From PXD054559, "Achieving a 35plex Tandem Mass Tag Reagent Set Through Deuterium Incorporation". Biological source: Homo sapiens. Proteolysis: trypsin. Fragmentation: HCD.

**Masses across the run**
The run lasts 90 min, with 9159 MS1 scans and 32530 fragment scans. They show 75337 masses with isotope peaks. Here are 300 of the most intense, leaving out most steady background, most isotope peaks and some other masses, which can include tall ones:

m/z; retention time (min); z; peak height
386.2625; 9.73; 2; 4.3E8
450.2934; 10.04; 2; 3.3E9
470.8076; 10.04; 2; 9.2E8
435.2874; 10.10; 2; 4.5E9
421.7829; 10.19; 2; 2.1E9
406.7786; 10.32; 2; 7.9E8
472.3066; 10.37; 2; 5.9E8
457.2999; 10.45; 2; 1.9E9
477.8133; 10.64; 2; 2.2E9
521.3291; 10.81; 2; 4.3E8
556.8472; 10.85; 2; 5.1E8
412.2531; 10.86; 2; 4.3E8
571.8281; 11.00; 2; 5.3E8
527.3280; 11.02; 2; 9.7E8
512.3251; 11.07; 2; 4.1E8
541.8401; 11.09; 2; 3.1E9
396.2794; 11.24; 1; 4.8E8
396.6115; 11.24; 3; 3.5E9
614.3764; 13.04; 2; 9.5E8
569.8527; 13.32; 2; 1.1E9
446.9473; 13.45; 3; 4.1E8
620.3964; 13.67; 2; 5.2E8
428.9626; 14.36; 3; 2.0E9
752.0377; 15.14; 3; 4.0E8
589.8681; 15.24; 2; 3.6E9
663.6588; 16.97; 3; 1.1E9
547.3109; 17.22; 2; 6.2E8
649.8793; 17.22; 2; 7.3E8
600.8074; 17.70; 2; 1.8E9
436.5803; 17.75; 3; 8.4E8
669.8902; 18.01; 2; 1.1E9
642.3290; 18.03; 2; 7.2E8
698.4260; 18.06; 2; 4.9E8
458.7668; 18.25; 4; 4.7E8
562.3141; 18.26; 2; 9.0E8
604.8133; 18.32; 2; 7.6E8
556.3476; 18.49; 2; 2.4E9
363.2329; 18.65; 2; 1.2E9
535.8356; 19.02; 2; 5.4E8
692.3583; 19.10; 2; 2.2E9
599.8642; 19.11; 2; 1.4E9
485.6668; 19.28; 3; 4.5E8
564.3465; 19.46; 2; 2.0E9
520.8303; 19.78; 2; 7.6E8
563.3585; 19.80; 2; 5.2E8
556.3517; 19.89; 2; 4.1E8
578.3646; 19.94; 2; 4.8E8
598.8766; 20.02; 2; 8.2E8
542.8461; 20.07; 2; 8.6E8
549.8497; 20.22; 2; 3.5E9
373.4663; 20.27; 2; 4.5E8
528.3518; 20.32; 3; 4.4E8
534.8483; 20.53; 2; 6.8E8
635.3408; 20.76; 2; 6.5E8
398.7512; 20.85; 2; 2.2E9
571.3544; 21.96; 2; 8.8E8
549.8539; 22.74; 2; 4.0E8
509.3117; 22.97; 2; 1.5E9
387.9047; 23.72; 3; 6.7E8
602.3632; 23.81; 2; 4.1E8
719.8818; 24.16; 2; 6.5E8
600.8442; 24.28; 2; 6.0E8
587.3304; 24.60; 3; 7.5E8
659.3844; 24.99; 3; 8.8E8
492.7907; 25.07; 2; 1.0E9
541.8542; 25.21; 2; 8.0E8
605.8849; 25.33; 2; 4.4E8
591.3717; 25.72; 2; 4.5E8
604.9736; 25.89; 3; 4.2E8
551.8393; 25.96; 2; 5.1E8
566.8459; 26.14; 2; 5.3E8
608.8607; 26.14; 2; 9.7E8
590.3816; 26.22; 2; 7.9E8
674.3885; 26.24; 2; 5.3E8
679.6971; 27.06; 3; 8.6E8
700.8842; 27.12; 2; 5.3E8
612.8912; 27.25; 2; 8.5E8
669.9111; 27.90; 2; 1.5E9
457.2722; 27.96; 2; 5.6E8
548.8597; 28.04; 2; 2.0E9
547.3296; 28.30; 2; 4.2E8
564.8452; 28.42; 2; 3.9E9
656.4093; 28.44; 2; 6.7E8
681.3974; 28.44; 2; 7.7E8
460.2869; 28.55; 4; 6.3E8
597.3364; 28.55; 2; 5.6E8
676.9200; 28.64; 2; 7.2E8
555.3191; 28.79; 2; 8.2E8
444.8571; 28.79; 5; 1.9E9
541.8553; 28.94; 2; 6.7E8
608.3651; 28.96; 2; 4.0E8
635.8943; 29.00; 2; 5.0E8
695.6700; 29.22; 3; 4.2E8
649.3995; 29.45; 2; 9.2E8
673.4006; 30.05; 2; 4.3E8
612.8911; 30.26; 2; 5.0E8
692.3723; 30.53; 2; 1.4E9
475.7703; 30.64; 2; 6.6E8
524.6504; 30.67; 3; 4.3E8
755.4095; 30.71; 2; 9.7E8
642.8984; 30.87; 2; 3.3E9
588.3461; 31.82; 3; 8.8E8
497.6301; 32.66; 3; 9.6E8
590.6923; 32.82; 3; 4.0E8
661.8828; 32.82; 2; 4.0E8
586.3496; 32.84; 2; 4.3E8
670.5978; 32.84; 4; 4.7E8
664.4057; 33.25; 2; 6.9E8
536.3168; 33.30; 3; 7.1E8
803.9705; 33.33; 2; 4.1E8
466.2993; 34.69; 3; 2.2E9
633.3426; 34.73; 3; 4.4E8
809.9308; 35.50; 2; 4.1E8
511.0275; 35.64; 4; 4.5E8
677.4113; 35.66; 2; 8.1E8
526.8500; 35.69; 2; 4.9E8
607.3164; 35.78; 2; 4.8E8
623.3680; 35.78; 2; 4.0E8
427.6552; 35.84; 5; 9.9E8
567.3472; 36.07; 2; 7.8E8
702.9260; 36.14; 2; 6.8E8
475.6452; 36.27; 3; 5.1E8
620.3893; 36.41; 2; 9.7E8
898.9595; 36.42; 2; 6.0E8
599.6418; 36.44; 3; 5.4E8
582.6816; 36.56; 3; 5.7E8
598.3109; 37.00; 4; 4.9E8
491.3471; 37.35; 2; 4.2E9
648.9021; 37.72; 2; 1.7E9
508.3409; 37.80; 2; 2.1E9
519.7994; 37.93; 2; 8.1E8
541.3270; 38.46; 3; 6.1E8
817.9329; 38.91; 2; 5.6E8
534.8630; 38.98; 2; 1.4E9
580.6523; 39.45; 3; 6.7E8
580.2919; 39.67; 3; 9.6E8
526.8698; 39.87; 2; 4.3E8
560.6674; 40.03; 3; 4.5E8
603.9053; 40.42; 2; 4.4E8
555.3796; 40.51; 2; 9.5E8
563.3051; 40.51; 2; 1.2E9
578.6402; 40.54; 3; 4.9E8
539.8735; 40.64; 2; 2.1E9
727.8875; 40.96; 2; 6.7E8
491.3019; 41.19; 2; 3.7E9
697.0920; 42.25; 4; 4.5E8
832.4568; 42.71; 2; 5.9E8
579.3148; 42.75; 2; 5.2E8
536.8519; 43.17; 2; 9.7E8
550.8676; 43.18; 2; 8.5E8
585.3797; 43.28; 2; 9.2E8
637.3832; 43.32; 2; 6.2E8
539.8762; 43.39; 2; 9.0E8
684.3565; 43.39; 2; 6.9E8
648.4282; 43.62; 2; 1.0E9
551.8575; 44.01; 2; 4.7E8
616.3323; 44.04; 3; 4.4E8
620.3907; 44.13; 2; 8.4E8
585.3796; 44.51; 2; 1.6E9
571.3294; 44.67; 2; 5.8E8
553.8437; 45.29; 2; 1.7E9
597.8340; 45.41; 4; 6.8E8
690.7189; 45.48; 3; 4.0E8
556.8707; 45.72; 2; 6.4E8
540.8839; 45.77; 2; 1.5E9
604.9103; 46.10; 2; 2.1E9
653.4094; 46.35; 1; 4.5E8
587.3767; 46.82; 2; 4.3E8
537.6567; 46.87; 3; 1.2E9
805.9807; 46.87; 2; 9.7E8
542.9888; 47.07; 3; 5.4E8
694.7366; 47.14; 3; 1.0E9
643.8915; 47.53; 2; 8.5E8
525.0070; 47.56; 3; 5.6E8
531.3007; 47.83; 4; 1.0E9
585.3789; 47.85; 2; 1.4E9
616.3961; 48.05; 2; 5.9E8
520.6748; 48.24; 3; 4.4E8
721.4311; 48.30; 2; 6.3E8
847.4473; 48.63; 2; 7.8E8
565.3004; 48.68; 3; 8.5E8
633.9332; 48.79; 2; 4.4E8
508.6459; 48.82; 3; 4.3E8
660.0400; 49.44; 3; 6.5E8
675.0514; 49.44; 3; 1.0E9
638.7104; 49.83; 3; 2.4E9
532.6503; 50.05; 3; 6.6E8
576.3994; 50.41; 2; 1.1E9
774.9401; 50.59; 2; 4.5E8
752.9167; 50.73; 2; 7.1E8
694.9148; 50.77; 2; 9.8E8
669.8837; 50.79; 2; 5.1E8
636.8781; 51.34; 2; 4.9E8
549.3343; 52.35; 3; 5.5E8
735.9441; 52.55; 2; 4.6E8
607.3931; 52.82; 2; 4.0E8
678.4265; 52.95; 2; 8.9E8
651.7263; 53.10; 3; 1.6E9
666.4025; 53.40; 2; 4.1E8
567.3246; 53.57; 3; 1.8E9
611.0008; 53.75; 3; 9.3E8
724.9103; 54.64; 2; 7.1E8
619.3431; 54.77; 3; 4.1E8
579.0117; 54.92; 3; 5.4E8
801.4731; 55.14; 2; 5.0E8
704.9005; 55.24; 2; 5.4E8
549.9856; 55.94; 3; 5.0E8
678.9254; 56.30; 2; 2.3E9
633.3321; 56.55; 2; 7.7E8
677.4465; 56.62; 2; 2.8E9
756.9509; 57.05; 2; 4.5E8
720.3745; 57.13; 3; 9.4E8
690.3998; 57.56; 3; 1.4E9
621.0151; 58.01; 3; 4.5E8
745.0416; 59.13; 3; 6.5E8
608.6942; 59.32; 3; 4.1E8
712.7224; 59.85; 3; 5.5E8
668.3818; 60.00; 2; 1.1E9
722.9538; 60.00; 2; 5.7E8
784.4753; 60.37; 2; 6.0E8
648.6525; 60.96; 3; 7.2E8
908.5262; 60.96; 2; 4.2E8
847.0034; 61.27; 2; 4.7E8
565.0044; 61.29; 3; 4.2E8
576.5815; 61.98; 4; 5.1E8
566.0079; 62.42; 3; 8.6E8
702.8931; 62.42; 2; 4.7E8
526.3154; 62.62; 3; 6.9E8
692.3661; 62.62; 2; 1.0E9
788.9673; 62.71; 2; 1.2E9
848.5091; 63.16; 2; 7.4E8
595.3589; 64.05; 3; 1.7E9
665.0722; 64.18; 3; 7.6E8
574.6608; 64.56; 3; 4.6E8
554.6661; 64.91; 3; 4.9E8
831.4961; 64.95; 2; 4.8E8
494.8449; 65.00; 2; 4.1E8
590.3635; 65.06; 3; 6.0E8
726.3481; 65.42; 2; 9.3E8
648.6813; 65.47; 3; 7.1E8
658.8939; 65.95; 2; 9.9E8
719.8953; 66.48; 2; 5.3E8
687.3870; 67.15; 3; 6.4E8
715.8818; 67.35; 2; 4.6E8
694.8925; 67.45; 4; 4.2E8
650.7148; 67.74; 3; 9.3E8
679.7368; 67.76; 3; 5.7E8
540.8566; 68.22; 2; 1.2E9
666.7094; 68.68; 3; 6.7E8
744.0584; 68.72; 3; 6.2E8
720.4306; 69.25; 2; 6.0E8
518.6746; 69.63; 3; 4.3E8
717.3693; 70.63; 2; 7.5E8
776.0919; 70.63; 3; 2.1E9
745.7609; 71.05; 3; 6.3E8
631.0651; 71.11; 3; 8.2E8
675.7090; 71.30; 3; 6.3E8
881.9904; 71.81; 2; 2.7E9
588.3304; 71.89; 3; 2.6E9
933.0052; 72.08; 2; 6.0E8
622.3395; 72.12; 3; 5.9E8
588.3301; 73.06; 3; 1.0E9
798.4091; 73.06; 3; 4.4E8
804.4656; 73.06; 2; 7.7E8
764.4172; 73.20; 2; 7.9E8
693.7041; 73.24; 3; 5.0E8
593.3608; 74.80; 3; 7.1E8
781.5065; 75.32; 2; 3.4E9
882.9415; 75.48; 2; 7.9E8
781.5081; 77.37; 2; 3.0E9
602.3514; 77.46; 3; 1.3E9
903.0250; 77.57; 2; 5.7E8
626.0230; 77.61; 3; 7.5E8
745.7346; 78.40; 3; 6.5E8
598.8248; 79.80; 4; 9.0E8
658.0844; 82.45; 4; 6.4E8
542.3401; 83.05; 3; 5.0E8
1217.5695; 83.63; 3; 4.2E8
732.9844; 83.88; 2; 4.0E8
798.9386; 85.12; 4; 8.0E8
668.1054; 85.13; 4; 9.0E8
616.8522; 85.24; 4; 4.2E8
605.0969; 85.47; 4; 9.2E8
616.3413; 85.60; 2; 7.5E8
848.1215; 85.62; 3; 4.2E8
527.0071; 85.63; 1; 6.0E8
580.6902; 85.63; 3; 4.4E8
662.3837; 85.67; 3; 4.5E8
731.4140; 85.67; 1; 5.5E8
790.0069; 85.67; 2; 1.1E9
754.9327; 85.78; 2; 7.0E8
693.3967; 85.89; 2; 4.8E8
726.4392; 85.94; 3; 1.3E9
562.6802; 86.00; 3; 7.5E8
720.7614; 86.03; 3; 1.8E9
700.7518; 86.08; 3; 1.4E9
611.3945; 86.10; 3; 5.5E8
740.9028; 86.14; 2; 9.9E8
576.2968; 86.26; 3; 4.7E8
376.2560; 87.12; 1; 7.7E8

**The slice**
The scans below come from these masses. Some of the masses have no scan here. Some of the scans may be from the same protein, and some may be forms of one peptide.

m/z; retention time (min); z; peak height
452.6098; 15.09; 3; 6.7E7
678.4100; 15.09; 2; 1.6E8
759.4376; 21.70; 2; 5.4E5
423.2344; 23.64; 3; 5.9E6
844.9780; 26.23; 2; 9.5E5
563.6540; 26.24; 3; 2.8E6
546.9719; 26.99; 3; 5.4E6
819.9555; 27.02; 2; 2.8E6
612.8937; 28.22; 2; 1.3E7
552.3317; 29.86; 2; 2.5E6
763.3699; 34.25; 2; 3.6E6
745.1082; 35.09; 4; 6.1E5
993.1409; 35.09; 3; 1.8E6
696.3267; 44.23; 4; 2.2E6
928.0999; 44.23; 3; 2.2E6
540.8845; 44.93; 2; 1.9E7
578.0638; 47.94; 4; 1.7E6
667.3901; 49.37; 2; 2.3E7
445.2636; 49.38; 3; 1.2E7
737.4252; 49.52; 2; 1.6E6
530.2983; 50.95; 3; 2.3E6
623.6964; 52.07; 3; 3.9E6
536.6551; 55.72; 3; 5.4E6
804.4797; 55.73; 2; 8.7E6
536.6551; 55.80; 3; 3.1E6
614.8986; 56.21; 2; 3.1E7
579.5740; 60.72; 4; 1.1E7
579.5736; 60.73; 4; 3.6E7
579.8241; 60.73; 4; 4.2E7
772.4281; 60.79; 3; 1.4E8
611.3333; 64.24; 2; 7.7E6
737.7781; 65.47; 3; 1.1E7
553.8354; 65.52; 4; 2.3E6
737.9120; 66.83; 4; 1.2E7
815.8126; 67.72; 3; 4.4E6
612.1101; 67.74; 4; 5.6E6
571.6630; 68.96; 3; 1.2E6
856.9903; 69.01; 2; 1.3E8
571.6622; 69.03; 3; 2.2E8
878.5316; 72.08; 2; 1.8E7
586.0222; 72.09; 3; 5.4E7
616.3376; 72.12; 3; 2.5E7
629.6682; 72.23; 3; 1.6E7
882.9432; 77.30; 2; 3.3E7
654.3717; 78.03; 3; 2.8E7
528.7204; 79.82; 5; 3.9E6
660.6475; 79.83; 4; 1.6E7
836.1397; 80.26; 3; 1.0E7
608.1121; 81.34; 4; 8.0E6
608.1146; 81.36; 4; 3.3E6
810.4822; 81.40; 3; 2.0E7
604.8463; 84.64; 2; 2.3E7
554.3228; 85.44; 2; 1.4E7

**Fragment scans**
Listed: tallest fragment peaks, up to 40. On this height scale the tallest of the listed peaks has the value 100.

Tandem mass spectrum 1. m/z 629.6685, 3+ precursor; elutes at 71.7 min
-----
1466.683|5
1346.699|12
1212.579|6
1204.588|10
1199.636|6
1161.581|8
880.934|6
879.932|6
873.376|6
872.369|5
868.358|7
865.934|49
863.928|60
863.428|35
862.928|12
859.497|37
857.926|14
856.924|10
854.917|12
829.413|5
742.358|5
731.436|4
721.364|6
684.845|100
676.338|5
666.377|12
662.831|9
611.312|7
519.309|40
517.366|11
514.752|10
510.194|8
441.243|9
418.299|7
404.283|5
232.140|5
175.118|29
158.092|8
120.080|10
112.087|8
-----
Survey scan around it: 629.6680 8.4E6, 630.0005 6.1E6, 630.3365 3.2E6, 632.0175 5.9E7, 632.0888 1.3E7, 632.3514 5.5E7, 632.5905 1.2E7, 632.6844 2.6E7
Peptide call: (tmtpro)-VDFPQDQLTALTGR + a sodium ion in place of a proton (+21.982 Da) (site open)
ID confidence: 90%
Alternative assignments: none
From: Malate dehydrogenase, mitochondrial (MDH2, P40926)
Peak labels: immonium R-NH3 (112.087), immonium F (120.080), y1-NH3 (158.092), y1 (175.118), y2 (232.140), b1 (404.283), FPQD(na) internal (510.194), b2 (519.309), y11++ (611.312), b3 (666.377), y12-NH3++ (676.338), y12++ (684.845), y7 (731.436), y13++ (742.358), y8 (859.497), y11-NH3 (1204.588), y13-NH3 (1466.683)

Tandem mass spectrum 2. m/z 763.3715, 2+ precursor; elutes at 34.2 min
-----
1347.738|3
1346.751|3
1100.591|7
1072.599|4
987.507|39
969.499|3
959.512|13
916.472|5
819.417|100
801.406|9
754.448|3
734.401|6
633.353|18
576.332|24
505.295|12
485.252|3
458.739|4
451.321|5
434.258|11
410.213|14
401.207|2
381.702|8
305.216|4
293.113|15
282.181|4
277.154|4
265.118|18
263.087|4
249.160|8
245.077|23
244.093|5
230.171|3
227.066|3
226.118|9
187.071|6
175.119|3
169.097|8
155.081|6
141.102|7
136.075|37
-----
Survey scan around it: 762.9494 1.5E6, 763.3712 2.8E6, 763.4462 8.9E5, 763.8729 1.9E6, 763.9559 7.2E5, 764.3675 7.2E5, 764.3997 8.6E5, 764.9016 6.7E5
Peptide call: (tmtpro)-EAAGEGPALYED
ID confidence: 99%
Alternative assignments: none
From: DNA repair nuclease/redox regulator APEX1 (APEX1, P27695)
Peak labels: immonium Y (136.075), PA-CO internal (141.102), GP internal (155.081), PA internal (169.097), GE internal (187.071), GPA internal (226.118), GEG internal (244.093), y2-H2O (245.077), LY-CO internal (249.160), y2 (263.087), YE-CO internal (265.118), LY internal (277.154), PAL internal (282.181), YE internal (293.113), whole tag (305.216), b1 (434.258), b2 (505.295), b3 (576.332), b4 (633.353), b6-H2O (801.406), b6 (819.417), b7 (916.472), a8 (959.512), b8-H2O (969.499), b8 (987.507), a9 (1072.599), b9 (1100.591)

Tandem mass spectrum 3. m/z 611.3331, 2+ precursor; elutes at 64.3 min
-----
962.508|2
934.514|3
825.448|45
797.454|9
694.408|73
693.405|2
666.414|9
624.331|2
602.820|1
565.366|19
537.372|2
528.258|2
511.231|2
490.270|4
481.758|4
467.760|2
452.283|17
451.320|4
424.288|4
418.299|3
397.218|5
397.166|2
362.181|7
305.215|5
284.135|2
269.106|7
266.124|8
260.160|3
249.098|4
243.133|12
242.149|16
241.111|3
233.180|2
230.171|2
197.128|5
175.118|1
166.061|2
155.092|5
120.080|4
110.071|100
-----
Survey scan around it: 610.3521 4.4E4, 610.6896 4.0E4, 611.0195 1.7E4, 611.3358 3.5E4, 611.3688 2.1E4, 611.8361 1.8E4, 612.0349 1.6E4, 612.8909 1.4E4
Peptide call: (tmtpro)-FLEMHQL
ID confidence: 99%
Alternative assignments: none
From: Phosphoserine aminotransferase (PSAT1, Q9Y617)
Peak labels: immonium H (110.071), immonium F (120.080), MH-CO internal (241.111), y2-H2O (242.149), y2-NH3 (243.133), y2 (260.160), HQ internal (266.124), MH internal (269.106), whole tag (305.215), MHQ internal (397.166), y3 (397.218), a1 (424.288), b1 (452.283), b5++ (481.758), y4-NH3 (511.231), y4 (528.258), a2 (537.372), b2 (565.366), parent-NH3++ (602.820), a3 (666.414), b3 (694.408), a4 (797.454), b4 (825.448), a5 (934.514), b5 (962.508)

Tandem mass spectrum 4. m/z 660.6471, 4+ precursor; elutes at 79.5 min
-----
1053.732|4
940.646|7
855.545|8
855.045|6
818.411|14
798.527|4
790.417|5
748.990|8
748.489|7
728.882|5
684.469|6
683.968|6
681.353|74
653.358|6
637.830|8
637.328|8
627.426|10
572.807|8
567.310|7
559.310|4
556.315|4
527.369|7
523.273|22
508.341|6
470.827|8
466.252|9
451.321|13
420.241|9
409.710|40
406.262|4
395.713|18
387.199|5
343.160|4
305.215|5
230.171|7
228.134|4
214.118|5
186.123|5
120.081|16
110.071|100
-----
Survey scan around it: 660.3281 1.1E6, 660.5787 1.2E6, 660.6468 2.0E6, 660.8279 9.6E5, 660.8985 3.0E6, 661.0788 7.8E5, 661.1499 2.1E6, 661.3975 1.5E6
Peptide call: (tmtpro)-DFNHINVELSLLGK(tmtpro)K(tmtpro)
ID confidence: 99%
Alternative assignments: none
From: Large ribosomal subunit protein uL6 (RPL9, P32969)
Peak labels: immonium H (110.071), immonium F (120.081), NV-CO internal (186.123), NV internal (214.118), IN internal (228.134), whole tag (305.215), NVE internal (343.160), b4++ (409.710), b1 (420.241), y1 (451.321), b5++ (466.252), y3++ (470.827), b6++ (523.273), y4++ (527.369), b2 (567.310), b7++ (572.807), y6++ (627.426), b8++ (637.328), b8++ 13C (637.830), a3 (653.358), b3 (681.353), y7++ (683.968), y7++ 13C (684.469), y8++ (748.489), y8++ 13C (748.990), a4 (790.417), b4 (818.411), y10++ (855.045), y10++ 13C (855.545), y3 (940.646), y4 (1053.732)

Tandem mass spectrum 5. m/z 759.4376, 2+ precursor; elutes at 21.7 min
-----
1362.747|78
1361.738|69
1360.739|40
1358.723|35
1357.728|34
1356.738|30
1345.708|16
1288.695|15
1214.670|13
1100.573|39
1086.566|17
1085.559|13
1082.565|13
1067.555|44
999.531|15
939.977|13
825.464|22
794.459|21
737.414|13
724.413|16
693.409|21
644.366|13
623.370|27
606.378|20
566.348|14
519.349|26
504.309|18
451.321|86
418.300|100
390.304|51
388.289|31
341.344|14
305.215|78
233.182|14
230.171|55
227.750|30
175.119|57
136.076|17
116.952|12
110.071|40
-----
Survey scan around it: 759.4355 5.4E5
Peptide call: (tmtpro)-ITSSTTGDK(tmtpro)
ID confidence: 99%
Alternative assignments: none
From: S phase cyclin A-associated protein in the endoplasmic reticulum (SCAPER, Q9BY12)
Peak labels: whole tag (305.215), a1 (390.304), b1 (418.300), y1 (451.321), b2 (519.349), y2 (566.348), b3 (606.378), y3 (623.370), b4 (693.409), y4 (724.413), b5 (794.459), y5 (825.464), y7 (999.531), b8 (1067.555), y8-H2O (1082.565), y8 (1100.573)

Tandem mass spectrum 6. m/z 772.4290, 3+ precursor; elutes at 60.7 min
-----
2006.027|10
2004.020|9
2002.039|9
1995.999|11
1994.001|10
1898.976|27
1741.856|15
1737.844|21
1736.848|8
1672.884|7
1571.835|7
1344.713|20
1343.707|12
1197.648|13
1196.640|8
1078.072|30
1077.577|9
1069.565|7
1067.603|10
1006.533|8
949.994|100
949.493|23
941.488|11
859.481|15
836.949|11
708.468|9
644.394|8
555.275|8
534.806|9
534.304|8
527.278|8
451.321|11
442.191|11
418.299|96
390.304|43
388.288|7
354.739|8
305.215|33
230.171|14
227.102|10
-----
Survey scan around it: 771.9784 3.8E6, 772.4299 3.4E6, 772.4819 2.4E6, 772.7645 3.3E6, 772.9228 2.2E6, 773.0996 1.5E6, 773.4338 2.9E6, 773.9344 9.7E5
Peptide call: (tmtpro)-LPETNLFETEETRK(tmtpro)
ID confidence: 99%
Alternative assignments: none
From: Lysine--tRNA ligase (KARS1, Q15046)
Peak labels: whole tag (305.215), y3++ (354.739), a1 (390.304), b1 (418.299), PETN internal (442.191), y1 (451.321), y6++ (534.304), y6++ 13C (534.806), PETNL internal (555.275), b3 (644.394), y3 (708.468), b5 (859.481), y13++ (949.493), y6 (1067.603), y7 (1196.640), y8 (1343.707), y8 13C (1344.713)

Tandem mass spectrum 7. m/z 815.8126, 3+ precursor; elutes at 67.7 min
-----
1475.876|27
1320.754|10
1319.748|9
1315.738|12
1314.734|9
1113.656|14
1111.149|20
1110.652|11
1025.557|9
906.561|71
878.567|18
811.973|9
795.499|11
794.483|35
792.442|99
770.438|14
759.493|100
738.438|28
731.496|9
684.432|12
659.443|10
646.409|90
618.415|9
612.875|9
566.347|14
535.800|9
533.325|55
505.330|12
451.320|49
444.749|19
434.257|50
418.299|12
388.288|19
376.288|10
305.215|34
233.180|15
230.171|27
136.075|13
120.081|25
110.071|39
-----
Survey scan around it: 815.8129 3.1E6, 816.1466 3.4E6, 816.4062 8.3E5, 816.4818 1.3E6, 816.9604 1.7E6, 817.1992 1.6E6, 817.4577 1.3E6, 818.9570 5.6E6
Peptide call: (tmtpro)-EVLLFPAM(ox)K(tmtpro)PEDK(tmtpro)
ID confidence: 99%
Alternative assignments: none
From: Lysine--tRNA ligase (KARS1, Q15046)
Peak labels: immonium F (120.081), whole tag (305.215), b1 (434.257), y1 (451.320), a2 (505.330), b2 (533.325), y2 (566.347), y5++ (612.875), a3 (618.415), b3 (646.409), a4 (731.496), y8-CH4SO++ (738.438), b4 (759.493), y8++ (770.438), y4 (792.442), parent-CH4SO+++ (794.483), a5 (878.567), b5 (906.561), y8-CH4SO (1475.876)

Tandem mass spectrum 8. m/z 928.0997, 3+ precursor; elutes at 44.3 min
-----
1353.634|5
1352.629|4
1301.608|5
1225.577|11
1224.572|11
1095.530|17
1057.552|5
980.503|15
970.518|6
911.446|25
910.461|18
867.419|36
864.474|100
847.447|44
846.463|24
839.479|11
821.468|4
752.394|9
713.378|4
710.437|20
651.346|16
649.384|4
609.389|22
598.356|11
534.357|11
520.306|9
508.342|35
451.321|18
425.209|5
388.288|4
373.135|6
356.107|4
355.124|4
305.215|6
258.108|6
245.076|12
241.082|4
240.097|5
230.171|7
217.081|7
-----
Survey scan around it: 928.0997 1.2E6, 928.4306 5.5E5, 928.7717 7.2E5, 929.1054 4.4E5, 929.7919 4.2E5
Peptide call: (tmtpro)-GGTMTDLDEQEDESMETTGK(tmtpro)
ID confidence: 99%
Alternative assignments: none
From: SWI/SNF complex subunit SMARCC2 (SMARCC2, Q8TAQ2)
Peak labels: TD internal (217.081), EQ-H2O internal (240.097), DE internal (245.076), EQ internal (258.108), whole tag (305.215), DEQ-H2O internal (355.124), DEQ internal (373.135), y1 (451.321), y2 (508.342), b3 (520.306), y3 (609.389), b4 (651.346), y4 (710.437), b5 (752.394), y5-H2O (821.468), y5 (839.479), b6 (867.419), y6 (970.518), b7 (980.503), y7 (1057.552), b8 (1095.530), b9 (1224.572), b9 13C (1225.577), b10 (1352.629), b10 13C (1353.634)

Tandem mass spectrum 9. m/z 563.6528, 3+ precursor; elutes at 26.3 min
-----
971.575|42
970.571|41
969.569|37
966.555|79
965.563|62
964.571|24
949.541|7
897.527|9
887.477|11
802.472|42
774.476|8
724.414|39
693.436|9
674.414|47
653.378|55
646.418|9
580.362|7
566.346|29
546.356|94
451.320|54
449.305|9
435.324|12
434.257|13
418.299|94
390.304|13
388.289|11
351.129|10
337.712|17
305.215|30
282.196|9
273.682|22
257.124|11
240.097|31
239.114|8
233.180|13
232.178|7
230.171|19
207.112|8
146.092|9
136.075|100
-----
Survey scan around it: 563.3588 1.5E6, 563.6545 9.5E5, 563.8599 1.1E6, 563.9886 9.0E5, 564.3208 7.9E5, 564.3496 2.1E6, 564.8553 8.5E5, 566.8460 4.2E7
Peptide call: (tmtpro)-LQQQYASDK(tmtpro)
ID confidence: 99%
Alternative assignments: none
From: Microtubule cross-linking factor 1 (MTCL1, Q9Y4B5)
Peak labels: immonium Y (136.075), QQ internal (257.124), whole tag (305.215), a1 (390.304), b1 (418.299), y1 (451.320), b2 (546.356), y2 (566.346), a3 (646.418), y3 (653.378), b3 (674.414), y4 (724.414), a4 (774.476), b4 (802.472), y5 (887.477)

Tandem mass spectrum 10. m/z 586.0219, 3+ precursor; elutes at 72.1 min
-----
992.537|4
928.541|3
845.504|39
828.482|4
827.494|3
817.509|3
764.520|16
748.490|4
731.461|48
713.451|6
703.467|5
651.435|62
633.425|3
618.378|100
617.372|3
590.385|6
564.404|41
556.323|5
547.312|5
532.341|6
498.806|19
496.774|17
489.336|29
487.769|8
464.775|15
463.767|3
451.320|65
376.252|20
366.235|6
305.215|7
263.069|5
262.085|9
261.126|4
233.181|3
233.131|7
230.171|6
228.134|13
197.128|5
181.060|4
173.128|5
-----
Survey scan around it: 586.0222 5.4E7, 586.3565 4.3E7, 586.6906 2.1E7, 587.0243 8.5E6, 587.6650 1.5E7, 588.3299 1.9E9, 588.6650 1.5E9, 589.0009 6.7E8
Peptide call: (tmtpro)-ALELNM(ox)LSLK(tmtpro)
ID confidence: 99%
Alternative assignments: none
From: Phosphoserine aminotransferase (PSAT1, Q9Y617)
Peak labels: LN internal (228.134), M(ox)L-CO internal (233.131), M(ox)L internal (261.126), NM(ox) internal (262.085), whole tag (305.215), b1 (376.252), y1 (451.320), b2 (489.336), y2 (564.404), a3 (590.385), b3 (618.378), y3-H2O (633.425), y3 (651.435), a4 (703.467), b4-H2O (713.451), b4 (731.461), y4 (764.520), a5 (817.509), b5-H2O (827.494), b5-NH3 (828.482), b5 (845.504), b6-CH4SO (928.541), b6 (992.537)

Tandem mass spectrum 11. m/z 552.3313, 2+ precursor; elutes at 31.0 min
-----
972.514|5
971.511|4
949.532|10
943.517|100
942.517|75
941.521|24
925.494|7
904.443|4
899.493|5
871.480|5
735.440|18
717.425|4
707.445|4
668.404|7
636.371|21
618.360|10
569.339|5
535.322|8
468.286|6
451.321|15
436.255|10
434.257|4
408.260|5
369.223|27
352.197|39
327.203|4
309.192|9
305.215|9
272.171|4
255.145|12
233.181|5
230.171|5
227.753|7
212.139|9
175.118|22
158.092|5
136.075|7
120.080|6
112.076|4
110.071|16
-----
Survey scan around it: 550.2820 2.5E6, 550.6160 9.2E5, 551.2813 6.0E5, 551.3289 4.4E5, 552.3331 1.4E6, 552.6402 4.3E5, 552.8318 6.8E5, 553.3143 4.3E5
Peptide call: (tmtpro)-MVTVPPR
ID confidence: 99%
Alternative assignments: none
From: Major vault protein (MVP, Q14764)
Peak labels: y1-NH3 (158.092), y1 (175.118), y2-NH3 (255.145), y2 (272.171), whole tag (305.215), y3-NH3 (352.197), y3 (369.223), a1 (408.260), b1 (436.255), y4 (468.286), b2 (535.322), y5 (569.339), b3-H2O (618.360), b3 (636.371), y6 (668.404), a4 (707.445), b4-H2O (717.425), b4 (735.440)

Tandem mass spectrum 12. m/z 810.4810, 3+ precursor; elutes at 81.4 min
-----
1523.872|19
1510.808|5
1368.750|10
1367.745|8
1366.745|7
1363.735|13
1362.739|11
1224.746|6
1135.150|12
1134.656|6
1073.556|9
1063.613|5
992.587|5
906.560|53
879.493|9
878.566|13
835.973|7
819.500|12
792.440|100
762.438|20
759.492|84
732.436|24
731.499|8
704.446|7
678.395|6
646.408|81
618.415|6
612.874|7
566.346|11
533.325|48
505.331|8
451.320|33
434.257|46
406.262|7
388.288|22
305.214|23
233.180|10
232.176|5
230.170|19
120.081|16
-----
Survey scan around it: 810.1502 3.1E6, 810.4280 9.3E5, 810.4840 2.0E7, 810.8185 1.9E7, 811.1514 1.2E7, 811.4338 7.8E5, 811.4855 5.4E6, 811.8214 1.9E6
Compared with scan 7, this peptide measures about 15.99 Da lighter. The peaks in common include that scan's b2, b3, b4, b5, y1, y2, y4 and y5++. Shifted by that mass, divided by the ion's charge: scan 7's y8++ to 762.438.
Peptide call: (tmtpro)-EVLLFPAMK(tmtpro)PEDK(tmtpro)
ID confidence: 99%
Alternative assignments: none
From: Lysine--tRNA ligase (KARS1, Q15046)
Peak labels: immonium F (120.081), whole tag (305.214), a1 (406.262), b1 (434.257), y1 (451.320), a2 (505.331), b2 (533.325), y2 (566.346), y5++ (612.874), a3 (618.415), b3 (646.408), y6++ (678.395), a4 (731.499), PAMK(tmtpro) internal (732.436), b4 (759.492), y8++ (762.438), y4 (792.440), b9++ (819.500), y9++ (835.973), a5 (878.566), b5 (906.560), y5 (1224.746), y8 (1523.872)

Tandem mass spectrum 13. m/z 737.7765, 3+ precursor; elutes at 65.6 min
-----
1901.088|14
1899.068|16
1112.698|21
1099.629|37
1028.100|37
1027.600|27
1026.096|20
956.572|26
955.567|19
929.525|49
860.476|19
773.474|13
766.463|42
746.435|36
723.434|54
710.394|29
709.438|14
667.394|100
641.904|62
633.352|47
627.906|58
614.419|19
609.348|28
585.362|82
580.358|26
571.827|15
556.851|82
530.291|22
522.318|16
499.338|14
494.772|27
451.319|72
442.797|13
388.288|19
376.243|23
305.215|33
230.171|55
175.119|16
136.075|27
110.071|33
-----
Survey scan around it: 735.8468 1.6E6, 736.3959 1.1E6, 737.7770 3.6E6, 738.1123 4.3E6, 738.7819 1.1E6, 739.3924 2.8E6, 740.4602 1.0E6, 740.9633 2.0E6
Peptide call: (tmtpro)-K(tmtpro)FLDGIYVSEK(tmtpro)
ID confidence: 99%
Alternative assignments: none
From: Large ribosomal subunit protein uL6 (RPL9, P32969)
Peak labels: immonium Y (136.075), whole tag (305.215), b2++ (442.797), y1 (451.319), b3++ (499.338), b4++ (556.851), y2 (580.358), b5++ (585.362), b6++ (641.904), y3 (667.394), b7++ (723.434), y4 (766.463), y5 (929.525), y7 (1099.629), b4 (1112.698)

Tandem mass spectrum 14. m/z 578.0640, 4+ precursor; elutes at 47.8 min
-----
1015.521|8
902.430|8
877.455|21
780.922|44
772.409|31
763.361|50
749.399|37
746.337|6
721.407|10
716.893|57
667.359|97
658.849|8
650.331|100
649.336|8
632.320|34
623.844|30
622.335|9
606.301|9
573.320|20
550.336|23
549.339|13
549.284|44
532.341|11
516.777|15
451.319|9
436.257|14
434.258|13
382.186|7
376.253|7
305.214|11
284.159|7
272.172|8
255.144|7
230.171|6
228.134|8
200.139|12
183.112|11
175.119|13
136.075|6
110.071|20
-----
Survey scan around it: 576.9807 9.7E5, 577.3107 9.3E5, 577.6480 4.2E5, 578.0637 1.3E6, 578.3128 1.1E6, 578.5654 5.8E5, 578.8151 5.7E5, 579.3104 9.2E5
Peptide call: (tmtpro)-EDTVQVSTLLRPPHC(cam)PR
ID confidence: 99%
Alternative assignments: none
From: Peptidyl-prolyl cis-trans isomerase FKBP10 (FKBP10, Q96AY3)
Peak labels: immonium H (110.071), y1 (175.119), VQ-CO internal (200.139), VQ internal (228.134), y2-NH3 (255.144), y2 (272.172), whole tag (305.214), y6++ (382.186), b1 (434.258), y8++ (516.777), b2 (549.284), y9++ (573.320), a3 (622.335), y10++ (623.844), b3-H2O (632.320), b3 (650.331), y11-NH3++ (658.849), y11++ (667.359), y12++ (716.893), a4 (721.407), y6-NH3 (746.337), b4 (749.399), y6 (763.361), y13-NH3++ (772.409), y13++ (780.922), b5 (877.455), y7-NH3 (902.430), y8-NH3 (1015.521)

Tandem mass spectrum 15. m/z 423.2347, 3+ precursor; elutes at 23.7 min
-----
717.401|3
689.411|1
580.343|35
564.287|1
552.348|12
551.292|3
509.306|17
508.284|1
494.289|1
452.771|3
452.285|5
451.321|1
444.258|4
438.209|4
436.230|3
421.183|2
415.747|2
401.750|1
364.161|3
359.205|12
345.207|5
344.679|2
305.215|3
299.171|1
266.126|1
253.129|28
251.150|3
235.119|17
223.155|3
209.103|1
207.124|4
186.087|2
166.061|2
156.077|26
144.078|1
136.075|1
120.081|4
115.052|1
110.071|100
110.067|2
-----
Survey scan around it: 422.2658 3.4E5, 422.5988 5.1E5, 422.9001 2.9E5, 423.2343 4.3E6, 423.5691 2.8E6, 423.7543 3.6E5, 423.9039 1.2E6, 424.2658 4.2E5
Peptide call: (tmtpro)-FGAHLGQPH
ID confidence: 99%
Alternative assignments: none
From: Integrin beta-4 (ITGB4, P16144)
Peak labels: immonium H (110.071), immonium F (120.081), y1 (156.077), GQ internal (186.087), AH internal (209.103), HL-CO internal (223.155), y2-H2O (235.119), HL internal (251.150), y2 (253.129), GAH internal (266.126), LGQ internal (299.171), whole tag (305.215), y6++ (344.679), b4++ (359.205), y3-NH3 (364.161), b5++ (415.747), y4-NH3 (421.183), HLGQ internal (436.230), y4 (438.209), b6++ (444.258), b1 (452.285), b7++ (508.284), b2 (509.306), y5 (551.292), a3 (552.348), b3 (580.343), a4 (689.411), b4 (717.401)

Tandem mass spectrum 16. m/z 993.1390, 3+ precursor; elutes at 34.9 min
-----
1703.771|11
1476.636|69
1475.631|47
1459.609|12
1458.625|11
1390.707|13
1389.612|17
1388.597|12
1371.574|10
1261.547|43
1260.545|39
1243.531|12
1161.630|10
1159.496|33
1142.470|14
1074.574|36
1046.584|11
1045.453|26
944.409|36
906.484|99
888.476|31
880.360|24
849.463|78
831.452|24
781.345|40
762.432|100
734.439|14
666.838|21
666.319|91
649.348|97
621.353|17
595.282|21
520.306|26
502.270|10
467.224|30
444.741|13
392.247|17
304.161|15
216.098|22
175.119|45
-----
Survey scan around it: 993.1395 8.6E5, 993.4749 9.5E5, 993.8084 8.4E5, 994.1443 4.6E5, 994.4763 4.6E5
Peptide call: (tmtpro)-SQELSGPASNGGISQTNTYDAQYER
ID confidence: 99%
Alternative assignments: none
From: Ankyrin repeat domain-containing protein 13A (ANKRD13A, Q8IZ07)
Peak labels: y1 (175.119), SQ internal (216.098), y2 (304.161), b1 (392.247), y3 (467.224), b2 (520.306), y4 (595.282), a3 (621.353), b3 (649.348), y5 (666.319), a4 (734.439), b4 (762.432), y6 (781.345), b5-H2O (831.452), b5 (849.463), b6-H2O (888.476), b6 (906.484), y7 (944.409), y8 (1045.453), a8 (1046.584), b8 (1074.574), y9-NH3 (1142.470), y9 (1159.496), y10-NH3 (1243.531), y10 (1260.545), y10 13C (1261.547), y11-NH3 (1371.574), y11 (1388.597), y11 13C (1389.612), y12-NH3 (1458.625), y12 (1475.631), y12 13C (1476.636)

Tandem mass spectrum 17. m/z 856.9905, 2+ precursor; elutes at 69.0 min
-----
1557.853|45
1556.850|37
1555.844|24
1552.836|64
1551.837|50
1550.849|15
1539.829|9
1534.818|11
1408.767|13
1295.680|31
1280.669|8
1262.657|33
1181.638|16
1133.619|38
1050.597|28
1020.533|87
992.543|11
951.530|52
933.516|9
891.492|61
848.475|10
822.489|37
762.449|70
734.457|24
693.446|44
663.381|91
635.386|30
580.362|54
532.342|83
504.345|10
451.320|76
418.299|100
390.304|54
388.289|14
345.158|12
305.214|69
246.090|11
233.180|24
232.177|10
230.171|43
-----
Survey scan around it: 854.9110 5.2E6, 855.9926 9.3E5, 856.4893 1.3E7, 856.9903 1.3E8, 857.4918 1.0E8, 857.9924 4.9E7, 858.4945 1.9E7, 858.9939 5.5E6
Peptide call: (tmtpro)-INMVEELEK(tmtpro)
ID confidence: 99%
Alternative assignments: none
From: Lysine--tRNA ligase (KARS1, Q15046)
Peak labels: NM internal (246.090), whole tag (305.214), NMV internal (345.158), a1 (390.304), b1 (418.299), y1 (451.320), a2 (504.345), b2 (532.342), y2 (580.362), a3 (635.386), b3 (663.381), y3 (693.446), a4 (734.457), b4 (762.449), y4 (822.489), parent-NH3++ (848.475), b5 (891.492), y5-H2O (933.516), y5 (951.530), a6 (992.543), b6 (1020.533), y6 (1050.597), b7 (1133.619), y7 (1181.638), b8 (1262.657), y8 (1295.680)

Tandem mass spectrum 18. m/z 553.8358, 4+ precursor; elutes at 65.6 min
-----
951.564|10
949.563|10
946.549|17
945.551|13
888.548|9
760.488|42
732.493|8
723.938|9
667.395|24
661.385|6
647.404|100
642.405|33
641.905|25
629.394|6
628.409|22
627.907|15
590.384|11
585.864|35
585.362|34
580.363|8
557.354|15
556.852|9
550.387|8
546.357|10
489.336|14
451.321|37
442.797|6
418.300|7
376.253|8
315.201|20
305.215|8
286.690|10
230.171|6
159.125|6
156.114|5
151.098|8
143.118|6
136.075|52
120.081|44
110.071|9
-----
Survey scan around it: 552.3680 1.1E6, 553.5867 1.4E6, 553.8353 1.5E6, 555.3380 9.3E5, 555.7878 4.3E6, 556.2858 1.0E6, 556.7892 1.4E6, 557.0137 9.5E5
Peptide call: (tmtpro)-K(tmtpro)FLDGIYVSEK(tmtpro) with an M+1 precursor
ID confidence: 99%
Alternative assignments: none
From: Large ribosomal subunit protein uL6 (RPL9, P32969)
Peak labels: immonium F (120.081), immonium Y (136.075), whole tag (305.215), b2++ (442.797), y1 (451.321), b4++ (556.852), b4++ 13C (557.354), y2 (580.363), b5++ (585.362), b5++ 13C (585.864), b6++ (641.905), b6++ 13C (642.405), y3 (667.395)

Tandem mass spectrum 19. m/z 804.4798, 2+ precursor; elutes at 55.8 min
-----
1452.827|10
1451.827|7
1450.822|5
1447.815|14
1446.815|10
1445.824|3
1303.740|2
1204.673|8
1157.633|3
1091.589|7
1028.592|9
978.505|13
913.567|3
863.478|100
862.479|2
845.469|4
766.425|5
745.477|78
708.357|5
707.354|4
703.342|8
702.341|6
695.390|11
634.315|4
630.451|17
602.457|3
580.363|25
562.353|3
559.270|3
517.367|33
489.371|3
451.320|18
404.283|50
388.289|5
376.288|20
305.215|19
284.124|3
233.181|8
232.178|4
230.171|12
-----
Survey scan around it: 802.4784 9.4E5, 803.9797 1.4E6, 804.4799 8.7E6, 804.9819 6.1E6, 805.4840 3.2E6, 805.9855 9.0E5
Peptide call: (tmtpro)-VLLDPADEK(tmtpro)
ID confidence: 99%
Alternative assignments: none
From: RNA polymerase II-associated factor 1 homolog (PAF1, Q8N7H5)
Peak labels: DPA internal (284.124), whole tag (305.215), a1 (376.288), b1 (404.283), y1 (451.320), a2 (489.371), b2 (517.367), y2-H2O (562.353), y2 (580.363), a3 (602.457), b3 (630.451), y3 (695.390), b4 (745.477), y4 (766.425), y5-H2O (845.469), y5 (863.478), b6 (913.567), y6 (978.505), b7 (1028.592), y7 (1091.589), b8 (1157.633), y8 (1204.673)

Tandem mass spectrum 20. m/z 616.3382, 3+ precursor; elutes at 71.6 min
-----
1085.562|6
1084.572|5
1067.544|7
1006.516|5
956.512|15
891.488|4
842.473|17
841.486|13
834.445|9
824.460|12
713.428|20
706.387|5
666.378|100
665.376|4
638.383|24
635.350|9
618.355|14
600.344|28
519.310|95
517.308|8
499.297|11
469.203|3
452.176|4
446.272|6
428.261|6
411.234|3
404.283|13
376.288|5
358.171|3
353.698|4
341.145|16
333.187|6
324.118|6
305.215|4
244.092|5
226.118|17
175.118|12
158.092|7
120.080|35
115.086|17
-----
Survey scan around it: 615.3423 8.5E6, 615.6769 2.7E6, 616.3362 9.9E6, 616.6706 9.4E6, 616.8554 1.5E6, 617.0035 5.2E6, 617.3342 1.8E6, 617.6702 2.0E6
Peptide call: unassigned

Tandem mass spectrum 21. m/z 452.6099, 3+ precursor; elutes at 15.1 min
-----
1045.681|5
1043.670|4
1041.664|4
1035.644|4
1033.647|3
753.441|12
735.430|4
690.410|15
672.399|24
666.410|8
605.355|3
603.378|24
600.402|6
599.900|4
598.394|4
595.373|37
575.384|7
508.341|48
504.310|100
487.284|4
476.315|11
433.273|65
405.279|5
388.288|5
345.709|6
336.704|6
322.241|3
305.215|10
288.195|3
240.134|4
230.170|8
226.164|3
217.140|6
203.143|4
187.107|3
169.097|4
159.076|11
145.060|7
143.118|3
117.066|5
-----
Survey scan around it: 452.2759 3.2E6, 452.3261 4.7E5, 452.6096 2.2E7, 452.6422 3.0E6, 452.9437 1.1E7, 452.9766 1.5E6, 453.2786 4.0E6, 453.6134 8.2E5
Peptide call: (tmtpro)-QAVSASGK(tmtpro)
ID confidence: 99%
Alternative assignments: none
From: Cytochrome b-c1 complex subunit 7 (UQCRB, P14927)
Peak labels: SG-CO internal (117.066), SG internal (145.060), SA internal (159.076), VS-H2O internal (169.097), VS internal (187.107), y1++ (226.164), whole tag (305.215), a1 (405.279), b1 (433.273), a2 (476.315), b2-NH3 (487.284), b2 (504.310), y2 (508.341), a3 (575.384), y3 (595.373), b3 (603.378), y4 (666.410), b4-H2O (672.399), b4 (690.410), y5-H2O (735.430), y5 (753.441)

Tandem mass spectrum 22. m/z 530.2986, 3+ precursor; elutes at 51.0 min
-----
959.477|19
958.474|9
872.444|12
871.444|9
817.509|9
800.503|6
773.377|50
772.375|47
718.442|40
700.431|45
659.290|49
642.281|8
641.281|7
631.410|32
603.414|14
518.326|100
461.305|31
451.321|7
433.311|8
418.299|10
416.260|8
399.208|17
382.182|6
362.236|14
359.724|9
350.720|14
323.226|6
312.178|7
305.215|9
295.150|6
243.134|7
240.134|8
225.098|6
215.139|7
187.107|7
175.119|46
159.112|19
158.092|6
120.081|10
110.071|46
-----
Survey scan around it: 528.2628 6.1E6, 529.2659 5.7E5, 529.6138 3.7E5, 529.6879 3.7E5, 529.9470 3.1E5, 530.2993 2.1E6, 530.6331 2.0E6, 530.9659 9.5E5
Peptide call: (tmtpro)-GVGISVLEMSHR
ID confidence: 99%
Alternative assignments: none
From: Phosphoserine aminotransferase (PSAT1, Q9Y617)
Peak labels: immonium H (110.071), y1-NH3 (158.092), SV-CO internal (159.112), y1 (175.119), SV internal (187.107), LE-CO internal (215.139), SH internal (225.098), LE internal (243.134), y2-NH3 (295.150), whole tag (305.215), y2 (312.178), b1 (362.236), y3-NH3 (382.182), y3 (399.208), a2 (433.311), b2 (461.305), b3 (518.326), a4 (603.414), b4 (631.410), y5-H2O (641.281), y5 (659.290), b5-H2O (700.431), b5 (718.442), y6 (772.375), b6 (817.509), y7 (871.444), y8 (958.474)

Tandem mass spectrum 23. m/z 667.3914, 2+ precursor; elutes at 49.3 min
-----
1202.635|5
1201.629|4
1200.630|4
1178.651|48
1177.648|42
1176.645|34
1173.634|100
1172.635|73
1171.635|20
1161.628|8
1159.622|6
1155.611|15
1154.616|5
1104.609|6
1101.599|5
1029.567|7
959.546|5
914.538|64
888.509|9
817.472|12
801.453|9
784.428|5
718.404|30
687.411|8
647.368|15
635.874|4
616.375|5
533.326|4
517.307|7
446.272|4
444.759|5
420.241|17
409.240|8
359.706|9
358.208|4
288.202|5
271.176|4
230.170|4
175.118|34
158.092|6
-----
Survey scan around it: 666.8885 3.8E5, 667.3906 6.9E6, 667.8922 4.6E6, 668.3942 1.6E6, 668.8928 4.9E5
Peptide call: (tmtpro)-DINAVAASLR
ID confidence: 99%
Alternative assignments: none
From: eIF5-mimic protein 2 (BZW1, Q7L1Q6)
Peak labels: y1-NH3 (158.092), y1 (175.118), y2-NH3 (271.176), y2 (288.202), y3-NH3 (358.208), b1 (420.241), y4 (446.272), y5 (517.307), b2 (533.326), y6 (616.375), b3 (647.368), y7 (687.411), b4 (718.404), y8-NH3 (784.428), y8 (801.453), b5 (817.472), b6 (888.509), y9 (914.538), b7 (959.546)

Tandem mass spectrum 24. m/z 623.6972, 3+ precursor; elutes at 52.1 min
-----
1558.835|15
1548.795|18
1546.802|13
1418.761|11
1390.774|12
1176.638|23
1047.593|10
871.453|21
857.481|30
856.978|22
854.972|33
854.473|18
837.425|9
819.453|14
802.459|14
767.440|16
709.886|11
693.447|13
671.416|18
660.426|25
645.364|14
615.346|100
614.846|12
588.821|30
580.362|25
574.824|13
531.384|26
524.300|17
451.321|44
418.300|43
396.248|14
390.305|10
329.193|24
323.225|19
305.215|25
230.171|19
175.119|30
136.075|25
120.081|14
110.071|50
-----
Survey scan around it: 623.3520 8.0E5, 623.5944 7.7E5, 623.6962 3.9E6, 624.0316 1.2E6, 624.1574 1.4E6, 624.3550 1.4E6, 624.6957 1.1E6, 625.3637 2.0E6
Relative to scan 17, this peptide measures about 156.10 Da heavier. Shared peaks include that scan's y1, y2 and y3. Shifted by that mass: that scan's b5 to 1047.593 (b6 here), b6 to 1176.638 (b7 here), b8 to 1418.761 (b9 here).
Peptide call: (tmtpro)-RINMVEELEK(tmtpro)
ID confidence: 90%
Alternative assignments: none
From: Lysine--tRNA ligase (KARS1, Q15046)
Peak labels: whole tag (305.215), y1 (451.321), b6++ (524.300), y2 (580.362), b7++ (588.821), b8++ (645.364), b3-NH3 (671.416), y3 (693.447), b9++ (709.886), b4-NH3 (802.459), b6 (1047.593), b7 (1176.638), a9 (1390.774), b9 (1418.761)

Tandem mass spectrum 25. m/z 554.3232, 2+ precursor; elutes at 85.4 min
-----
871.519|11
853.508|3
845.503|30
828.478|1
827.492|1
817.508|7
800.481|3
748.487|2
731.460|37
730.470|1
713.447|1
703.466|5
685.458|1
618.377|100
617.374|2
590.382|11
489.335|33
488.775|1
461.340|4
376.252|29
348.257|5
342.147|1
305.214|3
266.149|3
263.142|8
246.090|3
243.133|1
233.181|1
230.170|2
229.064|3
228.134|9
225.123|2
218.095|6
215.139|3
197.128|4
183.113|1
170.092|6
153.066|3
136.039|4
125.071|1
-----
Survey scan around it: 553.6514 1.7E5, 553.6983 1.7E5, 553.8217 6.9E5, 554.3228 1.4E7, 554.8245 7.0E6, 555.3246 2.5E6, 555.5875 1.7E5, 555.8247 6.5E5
Compared with scan 10, this peptide measures about 648.41 Da lighter. Shared peaks include scan 10's b1, b2, b3, b4 and b5.
Peptide call: (tmtpro)-ALELNML
ID confidence: 95%
Alternative assignments: none
From: Phosphoserine aminotransferase (PSAT1, Q9Y617)
Peak labels: LE-CO internal (215.139), NM-CO internal (218.095), LE-H2O internal (225.123), LN internal (228.134), LE internal (243.133), NM internal (246.090), y2 (263.142), whole tag (305.214), a1 (348.257), b1 (376.252), a2 (461.340), b2 (489.335), a3 (590.382), b3 (618.377), a4 (703.466), b4-H2O (713.447), b4 (731.460), a5 (817.508), b5-H2O (827.492), b5-NH3 (828.478), b5 (845.503)

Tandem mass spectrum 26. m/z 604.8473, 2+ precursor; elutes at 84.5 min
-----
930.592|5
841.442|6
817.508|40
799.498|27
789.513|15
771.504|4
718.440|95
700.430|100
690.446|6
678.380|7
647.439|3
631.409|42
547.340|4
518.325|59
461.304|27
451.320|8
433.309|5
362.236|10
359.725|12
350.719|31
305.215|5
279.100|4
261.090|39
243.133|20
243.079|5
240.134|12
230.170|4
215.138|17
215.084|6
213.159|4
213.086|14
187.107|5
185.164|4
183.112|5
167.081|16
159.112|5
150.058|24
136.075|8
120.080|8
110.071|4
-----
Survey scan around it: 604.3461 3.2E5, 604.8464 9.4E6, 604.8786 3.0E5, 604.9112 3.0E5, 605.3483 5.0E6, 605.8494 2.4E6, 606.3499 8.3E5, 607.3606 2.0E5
Compared with scan 22, this peptide measures about 380.19 Da lighter. The peaks in common include scan 22's b1, b2, b3, b4, b5 and b6. Moved by the same mass: scan 22's y5 to 279.100 (y2 here).
Peptide call: (tmtpro)-GVGISVLEM
ID confidence: 99%
Alternative assignments: none
From: Phosphoserine aminotransferase (PSAT1, Q9Y617)
Peak labels: y1 (150.058), SV-CO internal (159.112), VL-CO internal (185.164), SV internal (187.107), VL internal (213.159), LE-CO internal (215.138), LE internal (243.133), y2-H2O (261.090), y2 (279.100), whole tag (305.215), b1 (362.236), a2 (433.309), b2 (461.304), b3 (518.325), b4 (631.409), a5 (690.446), b5-H2O (700.430), b5 (718.440), a6 (789.513), b6-H2O (799.498), b6 (817.508), b7 (930.592)

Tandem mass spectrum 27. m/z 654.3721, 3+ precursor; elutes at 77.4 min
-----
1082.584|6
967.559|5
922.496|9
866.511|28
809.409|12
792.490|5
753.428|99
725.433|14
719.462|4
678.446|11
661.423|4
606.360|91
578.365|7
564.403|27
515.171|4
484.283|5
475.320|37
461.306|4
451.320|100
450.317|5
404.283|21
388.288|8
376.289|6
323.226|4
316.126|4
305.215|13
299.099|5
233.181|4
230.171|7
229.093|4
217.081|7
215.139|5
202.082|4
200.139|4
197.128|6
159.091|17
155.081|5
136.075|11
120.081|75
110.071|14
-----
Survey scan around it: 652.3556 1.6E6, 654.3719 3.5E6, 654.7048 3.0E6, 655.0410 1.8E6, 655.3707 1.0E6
Peptide call: (tmtpro)-VAMFLTDSNNIK(tmtpro)
ID confidence: 99%
Alternative assignments: none
From: Lysine--tRNA ligase (KARS1, Q15046)
Peak labels: immonium F (120.081), LT-H2O internal (197.128), SN internal (202.082), LT internal (215.139), TD internal (217.081), NN internal (229.093), whole tag (305.215), SNN internal (316.126), a1 (376.289), b1 (404.283), y1 (451.320), b2 (475.320), y2 (564.403), a3 (578.365), b3 (606.360), y3-NH3 (661.423), y3 (678.446), a4 (725.433), b4 (753.428), y4 (792.490), b5 (866.511), b6 (967.559), b7 (1082.584)

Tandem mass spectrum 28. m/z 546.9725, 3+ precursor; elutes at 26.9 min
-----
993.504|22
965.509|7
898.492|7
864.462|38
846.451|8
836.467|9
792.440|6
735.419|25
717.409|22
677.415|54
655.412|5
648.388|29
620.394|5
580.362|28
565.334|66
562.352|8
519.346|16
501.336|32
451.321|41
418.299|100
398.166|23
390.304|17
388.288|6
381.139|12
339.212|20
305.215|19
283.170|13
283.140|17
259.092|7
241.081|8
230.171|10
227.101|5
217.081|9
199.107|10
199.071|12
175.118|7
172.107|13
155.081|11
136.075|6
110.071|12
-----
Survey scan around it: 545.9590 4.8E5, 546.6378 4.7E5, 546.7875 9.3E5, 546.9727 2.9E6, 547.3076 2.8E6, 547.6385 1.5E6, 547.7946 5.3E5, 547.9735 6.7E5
Peptide call: (tmtpro)-LM(ox)PGQDPEK(tmtpro)
ID confidence: 99%
Alternative assignments: none
From: Peptidyl-prolyl cis-trans isomerase FKBP10 (FKBP10, Q96AY3)
Peak labels: PG internal (155.081), PE-CO internal (199.107), PE internal (227.101), PGQ internal (283.140), whole tag (305.215), y3++ (339.212), a1 (390.304), PGQD internal (398.166), b1 (418.299), y1 (451.321), b2-CH4SO (501.336), y2-H2O (562.352), b2 (565.334), y2 (580.362), b4-CH4SO (655.412), y3 (677.415), y4 (792.440), b6-CH4SO (898.492)

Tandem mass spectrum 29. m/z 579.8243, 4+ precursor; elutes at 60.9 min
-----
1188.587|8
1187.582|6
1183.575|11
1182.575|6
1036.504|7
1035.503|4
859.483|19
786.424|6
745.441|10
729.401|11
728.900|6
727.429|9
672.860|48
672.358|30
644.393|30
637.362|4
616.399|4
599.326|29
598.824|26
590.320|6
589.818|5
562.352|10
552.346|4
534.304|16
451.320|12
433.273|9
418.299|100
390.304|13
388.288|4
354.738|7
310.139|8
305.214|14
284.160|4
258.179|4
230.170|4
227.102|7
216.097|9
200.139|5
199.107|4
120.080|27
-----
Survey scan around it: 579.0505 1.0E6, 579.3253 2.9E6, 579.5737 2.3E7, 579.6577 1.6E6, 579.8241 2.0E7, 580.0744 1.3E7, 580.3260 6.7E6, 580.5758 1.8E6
Peptide call: (tmtpro)-LPETNLFETEETRK(tmtpro) with an M+1 precursor
ID confidence: 99%
Alternative assignments: none
From: Lysine--tRNA ligase (KARS1, Q15046)
Peak labels: immonium F (120.080), PE-CO internal (199.107), TN internal (216.097), PE internal (227.102), whole tag (305.214), y3++ (354.738), a1 (390.304), b1 (418.299), y1 (451.320), y6++ (534.304), y7-H2O++ (589.818), y7-H2O++ 13C (590.320), y7++ (598.824), y7++ 13C (599.326), a3 (616.399), b3 (644.393), y8++ (672.358), y8++ 13C (672.860), b4-H2O (727.429), y9++ (728.900), y9++ 13C (729.401), b4 (745.441), b5 (859.483)

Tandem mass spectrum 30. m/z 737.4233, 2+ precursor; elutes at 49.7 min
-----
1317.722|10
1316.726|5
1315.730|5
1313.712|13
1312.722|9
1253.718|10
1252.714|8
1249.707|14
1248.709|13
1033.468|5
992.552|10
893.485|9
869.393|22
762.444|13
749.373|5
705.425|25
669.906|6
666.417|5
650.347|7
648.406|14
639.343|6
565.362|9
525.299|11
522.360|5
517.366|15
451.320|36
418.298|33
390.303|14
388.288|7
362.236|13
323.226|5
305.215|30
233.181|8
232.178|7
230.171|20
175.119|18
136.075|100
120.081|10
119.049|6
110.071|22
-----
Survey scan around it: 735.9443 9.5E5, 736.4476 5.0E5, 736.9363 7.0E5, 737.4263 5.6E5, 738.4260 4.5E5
Peptide call: (tmtpro)-IVMNM(ox)NK(tmtpro)
ID confidence: 99%
Alternative assignments: none
From: Very-long-chain 3-oxoacyl-CoA reductase (HSD17B12, Q53GQ0)
Peak labels: whole tag (305.215), a1 (390.303), b1 (418.298), y1 (451.320), b2 (517.366), y2 (565.362), b3 (648.406), parent-CH4SO++ (705.425), b4 (762.444), y5-CH4SO (893.485), y6-CH4SO (992.552)

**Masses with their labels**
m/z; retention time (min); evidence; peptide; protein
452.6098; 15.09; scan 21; (tmtpro)-QAVSASGK(tmtpro); UQCRB
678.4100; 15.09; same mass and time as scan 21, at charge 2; (tmtpro)-QAVSASGK(tmtpro); UQCRB
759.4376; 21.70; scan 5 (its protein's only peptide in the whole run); (tmtpro)-ITSSTTGDK(tmtpro); SCAPER (rests on one peptide)
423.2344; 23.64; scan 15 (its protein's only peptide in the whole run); (tmtpro)-FGAHLGQPH; ITGB4 (rests on one peptide)
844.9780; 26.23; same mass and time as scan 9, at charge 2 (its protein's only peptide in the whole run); (tmtpro)-LQQQYASDK(tmtpro); MTCL1 (rests on one peptide)
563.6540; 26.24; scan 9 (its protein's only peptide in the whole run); (tmtpro)-LQQQYASDK(tmtpro); MTCL1 (rests on one peptide)
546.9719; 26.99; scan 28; (tmtpro)-LM(ox)PGQDPEK(tmtpro); FKBP10
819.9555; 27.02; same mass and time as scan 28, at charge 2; (tmtpro)-LM(ox)PGQDPEK(tmtpro); FKBP10
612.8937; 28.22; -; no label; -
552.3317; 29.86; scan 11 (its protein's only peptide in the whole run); (tmtpro)-MVTVPPR; MVP (rests on one peptide)
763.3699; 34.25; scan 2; (tmtpro)-EAAGEGPALYED; APEX1
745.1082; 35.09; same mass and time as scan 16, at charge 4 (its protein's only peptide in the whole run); (tmtpro)-SQELSGPASNGGISQTNTYDAQYER; ANKRD13A (rests on one peptide)
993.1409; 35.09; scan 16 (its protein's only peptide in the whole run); (tmtpro)-SQELSGPASNGGISQTNTYDAQYER; ANKRD13A (rests on one peptide)
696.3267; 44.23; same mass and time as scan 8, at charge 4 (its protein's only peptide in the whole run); (tmtpro)-GGTMTDLDEQEDESMETTGK(tmtpro); SMARCC2 (rests on one peptide)
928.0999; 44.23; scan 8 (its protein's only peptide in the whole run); (tmtpro)-GGTMTDLDEQEDESMETTGK(tmtpro); SMARCC2 (rests on one peptide)
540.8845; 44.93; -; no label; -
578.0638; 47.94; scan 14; (tmtpro)-EDTVQVSTLLRPPHC(cam)PR; FKBP10
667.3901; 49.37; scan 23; (tmtpro)-DINAVAASLR; BZW1
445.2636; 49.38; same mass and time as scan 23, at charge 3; (tmtpro)-DINAVAASLR; BZW1
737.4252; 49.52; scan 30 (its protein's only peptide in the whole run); (tmtpro)-IVMNM(ox)NK(tmtpro); HSD17B12 (rests on one peptide)
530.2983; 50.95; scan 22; (tmtpro)-GVGISVLEMSHR; PSAT1
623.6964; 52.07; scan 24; (tmtpro)-RINMVEELEK(tmtpro); KARS1
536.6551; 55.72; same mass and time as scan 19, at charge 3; (tmtpro)-VLLDPADEK(tmtpro); PAF1
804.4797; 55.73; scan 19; (tmtpro)-VLLDPADEK(tmtpro); PAF1
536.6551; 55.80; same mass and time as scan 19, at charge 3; (tmtpro)-VLLDPADEK(tmtpro); PAF1
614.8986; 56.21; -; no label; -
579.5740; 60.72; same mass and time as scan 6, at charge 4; (tmtpro)-LPETNLFETEETRK(tmtpro); KARS1
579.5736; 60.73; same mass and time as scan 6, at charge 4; (tmtpro)-LPETNLFETEETRK(tmtpro); KARS1
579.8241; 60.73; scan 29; (tmtpro)-LPETNLFETEETRK(tmtpro) with an M+1 precursor; KARS1
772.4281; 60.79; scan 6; (tmtpro)-LPETNLFETEETRK(tmtpro); KARS1
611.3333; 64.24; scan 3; (tmtpro)-FLEMHQL; PSAT1
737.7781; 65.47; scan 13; (tmtpro)-K(tmtpro)FLDGIYVSEK(tmtpro); RPL9
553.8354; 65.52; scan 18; (tmtpro)-K(tmtpro)FLDGIYVSEK(tmtpro) with an M+1 precursor; RPL9
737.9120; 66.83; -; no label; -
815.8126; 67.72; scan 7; (tmtpro)-EVLLFPAM(ox)K(tmtpro)PEDK(tmtpro); KARS1
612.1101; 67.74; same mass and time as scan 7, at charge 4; (tmtpro)-EVLLFPAM(ox)K(tmtpro)PEDK(tmtpro); KARS1
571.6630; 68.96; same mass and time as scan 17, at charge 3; (tmtpro)-INMVEELEK(tmtpro); KARS1
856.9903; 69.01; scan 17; (tmtpro)-INMVEELEK(tmtpro); KARS1
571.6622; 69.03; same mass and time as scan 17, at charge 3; (tmtpro)-INMVEELEK(tmtpro); KARS1
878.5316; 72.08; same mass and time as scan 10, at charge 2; (tmtpro)-ALELNM(ox)LSLK(tmtpro); PSAT1
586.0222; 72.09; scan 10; (tmtpro)-ALELNM(ox)LSLK(tmtpro); PSAT1
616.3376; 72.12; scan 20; no label; -
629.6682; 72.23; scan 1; (tmtpro)-VDFPQDQLTALTGR with a sodium ion in place of a proton (+21.982 Da); the site is not settled; MDH2
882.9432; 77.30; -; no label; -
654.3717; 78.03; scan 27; (tmtpro)-VAMFLTDSNNIK(tmtpro); KARS1
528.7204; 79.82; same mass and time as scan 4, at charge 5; (tmtpro)-DFNHINVELSLLGK(tmtpro)K(tmtpro); RPL9
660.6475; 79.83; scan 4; (tmtpro)-DFNHINVELSLLGK(tmtpro)K(tmtpro); RPL9
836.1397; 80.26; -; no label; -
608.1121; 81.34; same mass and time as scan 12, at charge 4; (tmtpro)-EVLLFPAMK(tmtpro)PEDK(tmtpro); KARS1
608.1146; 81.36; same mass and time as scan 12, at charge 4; (tmtpro)-EVLLFPAMK(tmtpro)PEDK(tmtpro); KARS1
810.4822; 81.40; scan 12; (tmtpro)-EVLLFPAMK(tmtpro)PEDK(tmtpro); KARS1
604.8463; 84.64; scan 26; (tmtpro)-GVGISVLEM; PSAT1
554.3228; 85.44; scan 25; (tmtpro)-ALELNML; PSAT1

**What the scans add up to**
- Scans 3, 10, 22, 25 and 26: 5 peptides of Phosphoserine aminotransferase (PSAT1, Q9Y617). These scans cover residues 34-45, 324-333 and 364-370 of its 370 residues.
- Scans 4, 13 and 18: 2 peptides of Large ribosomal subunit protein uL6 (RPL9, P32969). These scans cover residues 37-51 and 174-184 of its 192 residues.
- Scans 6, 7, 12, 17, 24, 27 and 29: 5 peptides of Lysine--tRNA ligase (KARS1, Q15046). These scans cover residues 393-402, 408-421 and 554-578 of its 597 residues.
- Scans 14 and 28: 2 peptides of Peptidyl-prolyl cis-trans isomerase FKBP10 (FKBP10, Q96AY3). These scans cover residues 153-169 and 537-545 of its 582 residues.